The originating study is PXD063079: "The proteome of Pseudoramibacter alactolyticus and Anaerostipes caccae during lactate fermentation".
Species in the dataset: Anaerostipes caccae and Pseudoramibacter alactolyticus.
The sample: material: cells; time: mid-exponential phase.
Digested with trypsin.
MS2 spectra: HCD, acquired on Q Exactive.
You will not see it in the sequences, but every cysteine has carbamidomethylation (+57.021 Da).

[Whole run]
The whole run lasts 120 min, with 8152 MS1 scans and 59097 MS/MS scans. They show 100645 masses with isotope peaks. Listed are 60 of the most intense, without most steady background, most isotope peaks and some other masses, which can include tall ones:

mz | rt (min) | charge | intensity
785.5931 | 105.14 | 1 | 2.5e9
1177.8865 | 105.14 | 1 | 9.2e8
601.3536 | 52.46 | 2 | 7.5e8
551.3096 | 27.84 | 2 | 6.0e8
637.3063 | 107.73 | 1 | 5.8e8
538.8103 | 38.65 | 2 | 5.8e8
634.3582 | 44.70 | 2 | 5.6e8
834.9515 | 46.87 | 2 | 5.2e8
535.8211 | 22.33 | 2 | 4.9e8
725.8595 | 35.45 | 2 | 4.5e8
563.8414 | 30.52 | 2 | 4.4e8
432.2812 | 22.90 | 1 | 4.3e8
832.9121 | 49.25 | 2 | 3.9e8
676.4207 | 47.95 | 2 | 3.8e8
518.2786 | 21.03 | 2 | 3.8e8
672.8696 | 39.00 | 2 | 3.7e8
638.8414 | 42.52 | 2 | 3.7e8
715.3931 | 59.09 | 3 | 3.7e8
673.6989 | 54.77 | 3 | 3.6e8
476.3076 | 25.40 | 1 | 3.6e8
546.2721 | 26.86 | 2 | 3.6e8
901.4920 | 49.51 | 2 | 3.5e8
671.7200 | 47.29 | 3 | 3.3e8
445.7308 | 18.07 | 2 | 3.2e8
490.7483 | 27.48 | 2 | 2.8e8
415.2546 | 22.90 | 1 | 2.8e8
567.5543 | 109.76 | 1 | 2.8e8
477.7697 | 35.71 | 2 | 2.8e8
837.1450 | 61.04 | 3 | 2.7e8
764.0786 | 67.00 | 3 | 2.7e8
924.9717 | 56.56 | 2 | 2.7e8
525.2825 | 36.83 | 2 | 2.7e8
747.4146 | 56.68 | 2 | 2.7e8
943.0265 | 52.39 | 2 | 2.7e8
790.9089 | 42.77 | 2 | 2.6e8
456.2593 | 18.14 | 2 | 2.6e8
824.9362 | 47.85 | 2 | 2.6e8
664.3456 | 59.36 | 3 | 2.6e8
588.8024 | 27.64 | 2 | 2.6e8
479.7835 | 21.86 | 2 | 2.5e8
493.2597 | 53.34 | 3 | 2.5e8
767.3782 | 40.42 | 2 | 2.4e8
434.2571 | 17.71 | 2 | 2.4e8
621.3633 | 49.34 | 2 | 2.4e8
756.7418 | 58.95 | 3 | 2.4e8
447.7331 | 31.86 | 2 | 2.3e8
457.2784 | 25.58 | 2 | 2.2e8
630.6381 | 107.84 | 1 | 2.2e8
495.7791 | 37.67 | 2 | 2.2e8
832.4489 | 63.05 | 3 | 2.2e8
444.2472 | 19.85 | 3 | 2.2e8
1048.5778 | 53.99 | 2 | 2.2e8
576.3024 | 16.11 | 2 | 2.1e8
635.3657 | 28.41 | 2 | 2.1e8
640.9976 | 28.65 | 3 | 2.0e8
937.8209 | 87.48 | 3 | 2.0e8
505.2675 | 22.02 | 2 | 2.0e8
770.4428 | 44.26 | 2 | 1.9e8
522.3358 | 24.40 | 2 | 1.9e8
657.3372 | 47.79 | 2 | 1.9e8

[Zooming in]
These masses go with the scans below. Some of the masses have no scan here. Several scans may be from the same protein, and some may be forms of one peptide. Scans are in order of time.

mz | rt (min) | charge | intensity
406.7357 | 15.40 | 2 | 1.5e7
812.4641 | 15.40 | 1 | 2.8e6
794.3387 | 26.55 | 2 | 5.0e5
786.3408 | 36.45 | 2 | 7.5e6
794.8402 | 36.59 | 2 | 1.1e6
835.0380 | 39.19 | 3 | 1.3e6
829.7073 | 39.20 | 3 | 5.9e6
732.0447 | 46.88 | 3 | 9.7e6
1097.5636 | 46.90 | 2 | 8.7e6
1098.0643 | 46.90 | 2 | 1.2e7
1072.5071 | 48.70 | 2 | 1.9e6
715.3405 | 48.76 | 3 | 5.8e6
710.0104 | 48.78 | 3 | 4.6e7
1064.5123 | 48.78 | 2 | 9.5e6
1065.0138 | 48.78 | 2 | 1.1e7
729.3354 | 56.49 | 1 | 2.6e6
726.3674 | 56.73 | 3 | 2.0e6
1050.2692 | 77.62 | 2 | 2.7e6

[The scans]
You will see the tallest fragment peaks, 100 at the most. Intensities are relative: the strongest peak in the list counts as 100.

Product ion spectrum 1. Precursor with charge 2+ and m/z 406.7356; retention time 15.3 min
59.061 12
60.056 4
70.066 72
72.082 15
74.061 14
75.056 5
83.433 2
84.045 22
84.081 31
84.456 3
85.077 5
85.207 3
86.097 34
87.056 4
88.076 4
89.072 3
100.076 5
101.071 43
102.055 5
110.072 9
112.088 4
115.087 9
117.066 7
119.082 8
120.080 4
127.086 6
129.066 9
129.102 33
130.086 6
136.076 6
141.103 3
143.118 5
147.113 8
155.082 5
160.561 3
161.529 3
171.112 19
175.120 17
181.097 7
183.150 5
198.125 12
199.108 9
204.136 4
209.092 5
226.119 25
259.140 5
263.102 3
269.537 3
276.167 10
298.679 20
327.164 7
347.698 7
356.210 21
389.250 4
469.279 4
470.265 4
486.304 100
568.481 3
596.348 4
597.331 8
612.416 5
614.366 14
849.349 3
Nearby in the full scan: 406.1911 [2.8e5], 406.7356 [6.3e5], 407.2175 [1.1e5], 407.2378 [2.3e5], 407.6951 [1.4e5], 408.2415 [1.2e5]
Call: TPQPITR (0.99)
Protein: Pyruvate, phosphate dikinase (ppdK, B0MAG9, Anaerostipes caccae)
Assignments:
486.304: y4
70.066: imm(P)
101.071: imm(Q)
86.097: imm(L/I)
226.119: internal PQ
84.045: imm(Q-17)
356.210: y6^2
298.679: y5-18^2
171.112: a2
175.120: y1
74.061: a1
614.366: y5
198.125: internal PQ-28
276.167: y2
199.108: b2
597.331: y5-17
181.097: b2-18
347.698: y6-17^2
327.164: b3
259.140: y2-17
596.348: y5-18
389.250: y3
469.279: y4-17
112.088: imm(R-17)

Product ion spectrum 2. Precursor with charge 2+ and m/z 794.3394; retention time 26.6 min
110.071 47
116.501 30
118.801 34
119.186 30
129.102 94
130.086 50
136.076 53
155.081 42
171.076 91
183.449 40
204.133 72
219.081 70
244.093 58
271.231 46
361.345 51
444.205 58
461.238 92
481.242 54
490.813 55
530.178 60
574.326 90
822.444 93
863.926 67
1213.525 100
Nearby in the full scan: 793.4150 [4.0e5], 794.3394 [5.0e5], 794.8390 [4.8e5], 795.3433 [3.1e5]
Call: DMQDM[+15.9949]EFTIQEGK (0.80) / DM[+15.9949]QDMEFTIQEGK (0.10)
The peaks do not settle the modification site.
Protein: Pyruvate, phosphate dikinase (ppdK, B0MAG9, Anaerostipes caccae)
Assignments under the best match:
1213.525: y10
129.102: y1-18
822.444: y7
461.238: y4
574.326: y5
204.133: y2
219.081: a2
444.205: y4-17
244.093: internal QD
130.086: y1-17

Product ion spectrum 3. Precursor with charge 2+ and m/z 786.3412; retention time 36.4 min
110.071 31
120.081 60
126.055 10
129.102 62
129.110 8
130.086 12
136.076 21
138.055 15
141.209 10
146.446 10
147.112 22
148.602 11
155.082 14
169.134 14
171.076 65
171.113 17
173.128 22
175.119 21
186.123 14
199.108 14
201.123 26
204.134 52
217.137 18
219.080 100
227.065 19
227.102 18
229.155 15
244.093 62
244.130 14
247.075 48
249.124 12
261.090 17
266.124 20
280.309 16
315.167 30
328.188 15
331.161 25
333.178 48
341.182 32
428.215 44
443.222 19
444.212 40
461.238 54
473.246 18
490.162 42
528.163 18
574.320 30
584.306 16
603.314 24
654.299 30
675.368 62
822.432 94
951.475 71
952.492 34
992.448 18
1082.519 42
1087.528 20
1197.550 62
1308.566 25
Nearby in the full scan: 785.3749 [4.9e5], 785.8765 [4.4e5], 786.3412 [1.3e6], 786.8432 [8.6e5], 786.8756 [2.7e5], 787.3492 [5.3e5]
Call: DMQDMEFTIQEGK (0.99)
Protein: Pyruvate, phosphate dikinase (ppdK, B0MAG9, Anaerostipes caccae)
Assignments:
219.080: a2
822.432: y7
951.475: y8
129.102: y1-18
244.093: internal QD
1197.550: y10
675.368: y6
120.081: imm(F)
461.238: y4
204.134: y2
247.075: b2
333.178: y3
428.215: internal IQEG
490.162: b4
1082.519: y9
444.212: y4-17
315.167: y3-18
574.320: y5
654.299: y11-18^2
1308.566: y11-17
147.112: y1
443.222: y4-18
261.090: internal ME
186.123: y2-18
130.086: y1-17
249.124: internal FT

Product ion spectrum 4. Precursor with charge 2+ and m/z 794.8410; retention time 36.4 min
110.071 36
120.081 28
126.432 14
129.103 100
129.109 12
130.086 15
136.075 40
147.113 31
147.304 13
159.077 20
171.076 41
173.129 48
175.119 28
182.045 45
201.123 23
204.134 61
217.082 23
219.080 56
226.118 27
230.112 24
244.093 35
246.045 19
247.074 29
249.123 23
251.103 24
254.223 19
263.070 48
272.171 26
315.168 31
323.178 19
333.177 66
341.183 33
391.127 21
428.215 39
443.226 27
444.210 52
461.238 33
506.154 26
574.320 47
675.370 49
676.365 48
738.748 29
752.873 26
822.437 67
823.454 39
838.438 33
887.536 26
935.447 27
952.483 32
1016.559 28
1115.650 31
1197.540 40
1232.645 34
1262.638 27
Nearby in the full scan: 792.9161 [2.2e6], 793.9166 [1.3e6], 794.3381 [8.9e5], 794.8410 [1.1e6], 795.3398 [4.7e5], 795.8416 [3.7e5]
Call: DM[+15.9949]QDMEFTIQEGK isolated at M+1 (0.99)
Protein: Pyruvate, phosphate dikinase (ppdK, B0MAG9, Anaerostipes caccae)
Assignments:
129.103: y1-18
822.437: y7
333.177: y3
204.134: y2
444.210: y4-17
675.370: y6
263.070: b2
574.320: y5
1197.540: y10
428.215: internal IQEG
461.238: y4
147.113: y1
315.168: y3-18
120.081: imm(F)
443.226: y4-18
506.154: b4
391.127: b3
130.086: y1-17

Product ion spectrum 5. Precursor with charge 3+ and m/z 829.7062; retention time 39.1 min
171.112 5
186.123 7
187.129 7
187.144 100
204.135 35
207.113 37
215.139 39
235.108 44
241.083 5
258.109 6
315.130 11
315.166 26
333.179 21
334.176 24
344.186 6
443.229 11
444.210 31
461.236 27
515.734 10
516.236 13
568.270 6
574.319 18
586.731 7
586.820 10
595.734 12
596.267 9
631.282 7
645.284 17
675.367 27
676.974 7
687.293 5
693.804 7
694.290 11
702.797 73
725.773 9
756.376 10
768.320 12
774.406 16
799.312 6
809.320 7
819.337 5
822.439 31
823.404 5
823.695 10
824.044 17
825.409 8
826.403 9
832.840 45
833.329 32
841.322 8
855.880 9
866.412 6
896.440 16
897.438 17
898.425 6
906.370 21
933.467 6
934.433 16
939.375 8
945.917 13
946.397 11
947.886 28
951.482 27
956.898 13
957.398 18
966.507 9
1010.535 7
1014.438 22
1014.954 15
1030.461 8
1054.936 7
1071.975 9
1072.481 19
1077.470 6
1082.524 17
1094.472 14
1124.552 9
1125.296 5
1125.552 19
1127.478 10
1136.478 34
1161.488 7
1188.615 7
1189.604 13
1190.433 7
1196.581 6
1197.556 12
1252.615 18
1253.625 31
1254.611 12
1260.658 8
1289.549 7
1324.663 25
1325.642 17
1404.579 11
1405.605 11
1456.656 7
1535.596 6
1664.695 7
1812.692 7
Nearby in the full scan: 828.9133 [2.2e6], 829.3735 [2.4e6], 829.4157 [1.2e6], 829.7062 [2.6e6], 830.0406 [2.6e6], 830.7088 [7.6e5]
Call: TLEDHYRDMQDMEFTIQEGK isolated at M+1 (0.99)
Protein: Pyruvate, phosphate dikinase (ppdK, B0MAG9, Anaerostipes caccae)
Assignments:
187.144: a2
702.797: b11^2
832.840: b13^2
215.139: b2
204.135: y2
1136.478: y18^2
444.210: y4-17
822.439: y7
947.886: b15-18^2
675.367: y6
951.482: y8
461.236: y4
315.166: y3-18
1014.438: y16^2
333.179: y3
906.370: b14^2
1072.481: y17^2+i
574.319: y5
957.398: b15^2+i
1082.524: y9
897.438: b7-18
645.284: b10^2
956.898: b15^2
945.917: y15^2
516.236: b8^2+i
768.320: b12^2
1197.556: y10
315.130: internal QEG
443.229: y4-18
1404.579: b11
694.290: b11-17^2
515.734: b8^2
823.695: parent-17^3
1127.478: y18-18^2
596.267: b5
855.880: y14-17^2
1071.975: y17^2
1030.461: b8
1161.488: b9
693.804: b11-18^2
186.123: y2-18
1456.656: y12
1664.695: b13
1289.549: b10
933.467: y8-18
258.109: internal QE
568.270: a5
344.186: b3
1077.470: b17^2

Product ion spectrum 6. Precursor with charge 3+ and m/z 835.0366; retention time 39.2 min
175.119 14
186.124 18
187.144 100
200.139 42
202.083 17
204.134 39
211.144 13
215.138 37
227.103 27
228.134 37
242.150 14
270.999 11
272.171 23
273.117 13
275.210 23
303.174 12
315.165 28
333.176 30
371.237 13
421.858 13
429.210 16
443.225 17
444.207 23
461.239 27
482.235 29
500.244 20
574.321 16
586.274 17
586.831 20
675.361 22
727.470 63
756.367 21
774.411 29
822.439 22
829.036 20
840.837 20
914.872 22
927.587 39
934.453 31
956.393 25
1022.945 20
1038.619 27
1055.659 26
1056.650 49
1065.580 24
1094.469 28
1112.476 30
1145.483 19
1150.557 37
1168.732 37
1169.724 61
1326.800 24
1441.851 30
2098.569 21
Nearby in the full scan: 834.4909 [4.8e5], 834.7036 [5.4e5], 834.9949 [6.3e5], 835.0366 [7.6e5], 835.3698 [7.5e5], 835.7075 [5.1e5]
Call: TLEDHYRDMQDM[+15.9949]EFTIQEGK isolated at M+1 (0.45) / TLEDHYRDM[+15.9949]QDMEFTIQEGK isolated at M+1 (0.40) / other (0.15)
The peaks do not settle the modification site.
Protein: Pyruvate, phosphate dikinase (ppdK, B0MAG9, Anaerostipes caccae)
Assignments under the best match:
187.144: a2
204.134: y2
215.138: b2
934.453: y8-17
333.176: y3
315.165: y3-18
461.239: y4
956.393: b15-17^2
444.207: y4-17
675.361: y6
822.439: y7
829.036: parent-17^3
840.837: b13^2
186.124: y2-18
443.225: y4-18
574.321: y5

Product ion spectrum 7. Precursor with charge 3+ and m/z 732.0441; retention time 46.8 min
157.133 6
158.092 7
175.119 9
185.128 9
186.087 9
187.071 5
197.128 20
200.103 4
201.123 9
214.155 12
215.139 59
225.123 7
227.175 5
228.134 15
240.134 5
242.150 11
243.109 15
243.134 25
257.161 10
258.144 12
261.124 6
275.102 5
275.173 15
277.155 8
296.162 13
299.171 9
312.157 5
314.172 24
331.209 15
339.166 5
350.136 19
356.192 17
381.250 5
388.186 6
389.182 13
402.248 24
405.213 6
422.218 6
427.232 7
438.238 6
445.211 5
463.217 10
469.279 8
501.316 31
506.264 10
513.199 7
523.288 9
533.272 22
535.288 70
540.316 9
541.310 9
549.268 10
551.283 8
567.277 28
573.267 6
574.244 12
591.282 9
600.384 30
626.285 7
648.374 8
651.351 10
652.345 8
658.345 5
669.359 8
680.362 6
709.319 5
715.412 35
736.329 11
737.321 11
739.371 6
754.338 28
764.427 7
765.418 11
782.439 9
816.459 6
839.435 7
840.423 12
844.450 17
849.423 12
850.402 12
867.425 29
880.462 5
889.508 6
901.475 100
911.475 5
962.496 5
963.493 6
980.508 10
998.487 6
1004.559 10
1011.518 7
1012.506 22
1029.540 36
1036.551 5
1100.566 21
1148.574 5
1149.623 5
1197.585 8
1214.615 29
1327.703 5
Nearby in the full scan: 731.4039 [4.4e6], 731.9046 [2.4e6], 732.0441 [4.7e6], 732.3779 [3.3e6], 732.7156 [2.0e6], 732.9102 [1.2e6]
Call: QIYGEYLINAQGEDVVAGVR (0.99)
Protein: Pyruvate, phosphate dikinase (ppdK, B0MAG9, Anaerostipes caccae)
Assignments:
901.475: y9
1029.540: y10
715.412: y7
501.316: y5
600.384: y6
867.425: b7
1214.615: y12
754.338: b6
402.248: y4
314.172: internal DVV
1012.506: y10-17
1100.566: y11
350.136: internal YGE
844.450: y8
228.134: internal IN
331.209: y3
574.244: b5-17
850.402: b7-17
849.423: b7-18
214.155: a2
242.150: b2
737.321: b6-17
736.329: b6-18
257.161: y2-17
506.264: y10-18^2
463.217: internal IYGE
980.508: b8
175.119: y1
186.087: internal NA
591.282: b5
299.171: internal INA
1197.585: y12-17
277.155: internal IY
1011.518: y10-18
158.092: y1-17
427.232: internal INAQ
839.435: a7
513.199: internal YGEY
225.123: b2-17
405.213: b3
388.186: b3-17
573.267: b5-18
963.493: b8-17
445.211: b4-17
1327.703: y13
962.496: b8-18
227.175: internal LI
1148.574: b10-17
187.071: internal GE
200.103: internal AQ

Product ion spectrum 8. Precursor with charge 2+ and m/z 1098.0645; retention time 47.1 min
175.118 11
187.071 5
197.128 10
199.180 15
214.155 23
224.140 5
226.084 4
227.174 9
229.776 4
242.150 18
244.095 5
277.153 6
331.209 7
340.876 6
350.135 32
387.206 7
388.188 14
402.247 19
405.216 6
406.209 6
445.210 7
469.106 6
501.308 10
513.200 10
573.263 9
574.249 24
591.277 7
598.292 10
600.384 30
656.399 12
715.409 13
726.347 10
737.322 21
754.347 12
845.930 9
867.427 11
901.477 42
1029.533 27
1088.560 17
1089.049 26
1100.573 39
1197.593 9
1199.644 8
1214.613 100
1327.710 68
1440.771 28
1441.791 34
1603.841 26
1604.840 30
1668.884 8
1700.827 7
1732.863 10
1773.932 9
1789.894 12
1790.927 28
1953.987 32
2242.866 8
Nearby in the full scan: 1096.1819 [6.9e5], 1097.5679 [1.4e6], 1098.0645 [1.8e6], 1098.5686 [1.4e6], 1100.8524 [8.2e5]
Call: QIYGEYLINAQGEDVVAGVR isolated at M+1 (0.99)
Protein: Pyruvate, phosphate dikinase (ppdK, B0MAG9, Anaerostipes caccae)
Assignments:
1214.613: y12
1327.710: y13
901.477: y9
1100.573: y11
350.135: internal YGE
1604.840: y15+i
600.384: y6
1440.771: y14
1029.533: y10
1603.841: y15
1089.049: parent-17^2
574.249: b5-17
214.155: a2
737.322: b6-17
402.247: y4
242.150: b2
1088.560: parent-18^2
199.180: internal LI-28
388.188: b3-17
715.409: y7
1789.894: y17
754.347: b6
175.118: y1
867.427: b7
726.347: a6
501.308: y5
1732.863: y16
513.200: internal YGEY
1197.593: y12-17
227.174: internal LI
573.263: b5-18
591.277: b5
331.209: y3
387.206: b3-18
445.210: b4-17
405.216: b3
277.153: internal IY
224.140: b2-18
187.071: internal GE

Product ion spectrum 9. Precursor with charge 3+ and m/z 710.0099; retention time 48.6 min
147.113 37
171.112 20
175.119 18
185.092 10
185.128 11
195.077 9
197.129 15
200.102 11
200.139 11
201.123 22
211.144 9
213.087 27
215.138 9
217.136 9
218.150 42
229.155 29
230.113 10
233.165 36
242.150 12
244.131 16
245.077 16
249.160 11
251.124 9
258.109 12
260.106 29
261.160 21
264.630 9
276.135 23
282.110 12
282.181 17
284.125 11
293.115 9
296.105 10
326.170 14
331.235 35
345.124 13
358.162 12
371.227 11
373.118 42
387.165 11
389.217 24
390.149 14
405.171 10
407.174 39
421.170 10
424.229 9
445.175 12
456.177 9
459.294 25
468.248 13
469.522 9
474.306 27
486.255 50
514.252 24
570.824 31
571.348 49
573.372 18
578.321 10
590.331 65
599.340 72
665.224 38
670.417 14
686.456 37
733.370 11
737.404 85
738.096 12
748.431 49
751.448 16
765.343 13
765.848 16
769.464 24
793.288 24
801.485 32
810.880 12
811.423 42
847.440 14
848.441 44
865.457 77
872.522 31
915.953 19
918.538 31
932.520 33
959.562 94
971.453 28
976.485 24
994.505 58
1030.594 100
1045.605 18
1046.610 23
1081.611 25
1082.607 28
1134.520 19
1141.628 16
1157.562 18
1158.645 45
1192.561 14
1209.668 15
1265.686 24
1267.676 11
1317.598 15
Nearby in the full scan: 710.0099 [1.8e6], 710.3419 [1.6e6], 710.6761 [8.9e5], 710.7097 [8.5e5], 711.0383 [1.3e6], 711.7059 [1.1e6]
Call: LKEDLPDCYEQFMQIAK (0.99)
Protein: Pyruvate, phosphate dikinase (ppdK, B0MAG9, Anaerostipes caccae)
Assignments:
737.404: y6
865.457: y7
599.340: b5
590.331: y5
994.505: y8
486.255: b4
571.348: a5
848.441: y7-17
811.423: b7
218.150: y2
373.118: internal PDC
407.174: internal QFM
665.224: internal PDCYE
147.113: y1
331.235: y3
971.453: b8
459.294: y4
793.288: internal PDCYEQ
976.485: y8-18
201.123: y2-17
1134.520: b9
1157.562: y9
765.848: y12^2+i
1317.598: y10
326.170: internal DLP
765.343: y12^2
468.248: b4-18
358.162: internal EDL
200.139: y2-18
371.227: b3
421.170: internal YEQ
Probably mixed in: LFQASADLVSVIR, 2+, precursor 709.91. Ions: y1 175.119, b2 261.160, b3 389.217, y4 474.306, y5 573.372, y6 686.456, y7 801.485, y8 872.522, y10 1030.594, y11 1158.645

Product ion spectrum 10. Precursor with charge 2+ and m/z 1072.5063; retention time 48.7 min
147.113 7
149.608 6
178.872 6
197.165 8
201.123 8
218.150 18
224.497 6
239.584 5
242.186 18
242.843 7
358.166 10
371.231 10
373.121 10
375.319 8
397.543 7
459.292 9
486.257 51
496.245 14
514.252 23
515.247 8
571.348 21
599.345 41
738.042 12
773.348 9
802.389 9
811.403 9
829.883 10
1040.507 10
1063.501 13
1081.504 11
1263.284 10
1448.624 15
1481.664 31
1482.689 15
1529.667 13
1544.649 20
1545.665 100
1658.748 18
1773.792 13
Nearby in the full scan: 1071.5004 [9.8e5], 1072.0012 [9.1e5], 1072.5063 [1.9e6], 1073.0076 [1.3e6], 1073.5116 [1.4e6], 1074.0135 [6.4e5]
Relative to scan 9, this peptide measures about 15.99 Da heavier. The peaks in common include that scan's b3, b4, b5, y1, y2 and y4. Shifted by that mass, divided by the ion's charge: scan 9's y12^2 to 773.348.
Call: LKEDLPDCYEQFM[+15.9949]QIAK (0.99)
Protein: Pyruvate, phosphate dikinase (ppdK, B0MAG9, Anaerostipes caccae)
Assignments:
1545.665: y12
486.257: b4
599.345: b5
571.348: a5
242.186: b2
218.150: y2
1658.748: y13
1448.624: y11
1063.501: parent-18^2
1773.792: y14
373.121: internal PDC
1040.507: parent-64^2
371.231: b3
829.883: y13^2
773.348: y12^2
459.292: y4
201.123: y2-17
147.113: y1

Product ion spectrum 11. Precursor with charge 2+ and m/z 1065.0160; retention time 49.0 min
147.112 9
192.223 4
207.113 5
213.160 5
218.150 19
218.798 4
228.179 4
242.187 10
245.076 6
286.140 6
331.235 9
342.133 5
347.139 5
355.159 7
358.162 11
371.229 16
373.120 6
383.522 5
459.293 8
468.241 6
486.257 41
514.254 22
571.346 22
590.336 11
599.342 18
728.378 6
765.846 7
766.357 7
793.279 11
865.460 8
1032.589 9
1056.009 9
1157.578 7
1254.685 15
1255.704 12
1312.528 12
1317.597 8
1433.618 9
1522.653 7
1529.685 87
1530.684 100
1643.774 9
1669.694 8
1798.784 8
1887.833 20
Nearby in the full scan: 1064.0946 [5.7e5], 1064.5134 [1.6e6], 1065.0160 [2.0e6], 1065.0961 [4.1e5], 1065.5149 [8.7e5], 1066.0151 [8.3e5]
Call: LKEDLPDCYEQFMQIAK isolated at M+1 (0.99)
Protein: Pyruvate, phosphate dikinase (ppdK, B0MAG9, Anaerostipes caccae)
Assignments:
1530.684: y12+i
1529.685: y12
486.257: b4
571.346: a5
218.150: y2
599.342: b5
371.229: b3
793.279: internal PDCYEQ
358.162: internal EDL
590.336: y5
242.187: b2
331.235: y3
147.112: y1
1056.009: parent-17^2
865.460: y7
1317.597: y10
459.293: y4
1157.578: y9
373.120: internal PDC
468.241: b4-18
245.076: internal ED

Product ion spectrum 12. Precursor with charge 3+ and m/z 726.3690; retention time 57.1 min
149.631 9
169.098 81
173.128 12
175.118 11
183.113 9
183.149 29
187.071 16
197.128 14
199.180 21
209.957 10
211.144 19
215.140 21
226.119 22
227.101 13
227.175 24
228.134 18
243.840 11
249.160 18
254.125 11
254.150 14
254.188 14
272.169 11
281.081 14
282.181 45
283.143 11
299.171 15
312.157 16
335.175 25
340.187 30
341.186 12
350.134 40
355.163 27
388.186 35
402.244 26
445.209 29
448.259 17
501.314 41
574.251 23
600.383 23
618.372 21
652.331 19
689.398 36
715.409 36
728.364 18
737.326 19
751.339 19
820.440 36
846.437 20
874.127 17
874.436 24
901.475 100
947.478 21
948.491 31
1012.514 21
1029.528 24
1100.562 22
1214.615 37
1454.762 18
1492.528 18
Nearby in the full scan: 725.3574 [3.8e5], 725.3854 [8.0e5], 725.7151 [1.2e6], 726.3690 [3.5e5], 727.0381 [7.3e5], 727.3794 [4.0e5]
Against scan 7, this peptide measures about 17.03 Da lighter. Recurring here: scan 7's y4, y5, y6, y7, y9, y10, y11 and y12. Moved by the same mass: scan 7's b3 to 388.186, b5 to 574.251.
Call: [-17.0265]-QIYGEYLINAQGEDVVAGVR (0.99)
Protein: Pyruvate, phosphate dikinase (ppdK, B0MAG9, Anaerostipes caccae)
Assignments:
901.475: y9
501.314: y5
350.134: internal YGE
1214.615: y12
715.409: y7
388.186: b3
445.209: b4
402.244: y4
1029.528: y10
574.251: b5
600.383: y6
1100.562: y11
1012.514: y10-17
228.134: internal VAG
299.171: internal INA
197.128: a2
175.118: y1

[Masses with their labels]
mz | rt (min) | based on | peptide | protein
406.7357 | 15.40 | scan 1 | TPQPITR | ppdK
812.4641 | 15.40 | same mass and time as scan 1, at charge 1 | TPQPITR | ppdK
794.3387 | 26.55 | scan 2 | DMQDM[+15.9949]EFTIQEGK (site uncertain) | ppdK
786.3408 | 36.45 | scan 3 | DMQDMEFTIQEGK | ppdK
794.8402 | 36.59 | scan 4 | DM[+15.9949]QDMEFTIQEGK isolated at M+1 | ppdK
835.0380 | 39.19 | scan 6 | TLEDHYRDMQDM[+15.9949]EFTIQEGK isolated at M+1 (site uncertain) | ppdK
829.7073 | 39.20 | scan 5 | TLEDHYRDMQDMEFTIQEGK isolated at M+1 | ppdK
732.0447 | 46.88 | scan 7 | QIYGEYLINAQGEDVVAGVR | ppdK
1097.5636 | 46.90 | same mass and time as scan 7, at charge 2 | QIYGEYLINAQGEDVVAGVR | ppdK
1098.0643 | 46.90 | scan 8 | QIYGEYLINAQGEDVVAGVR isolated at M+1 | ppdK
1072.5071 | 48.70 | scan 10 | LKEDLPDCYEQFM[+15.9949]QIAK | ppdK
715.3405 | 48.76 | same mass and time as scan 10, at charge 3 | LKEDLPDCYEQFM[+15.9949]QIAK | ppdK
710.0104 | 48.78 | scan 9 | LKEDLPDCYEQFMQIAK | ppdK
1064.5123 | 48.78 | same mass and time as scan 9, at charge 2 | LKEDLPDCYEQFMQIAK | ppdK
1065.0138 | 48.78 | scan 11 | LKEDLPDCYEQFMQIAK isolated at M+1 | ppdK
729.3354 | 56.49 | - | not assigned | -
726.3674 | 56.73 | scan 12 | [-17.0265]-QIYGEYLINAQGEDVVAGVR | ppdK
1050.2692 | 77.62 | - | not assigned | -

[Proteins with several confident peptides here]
- Scans 1, 2, 3, 4, 5, 6, 7, 8, 9, 10, 11 and 12: 5 peptides of Pyruvate, phosphate dikinase (ppdK, B0MAG9, Anaerostipes caccae). These scans cover residues 267-330 of its 874 residues.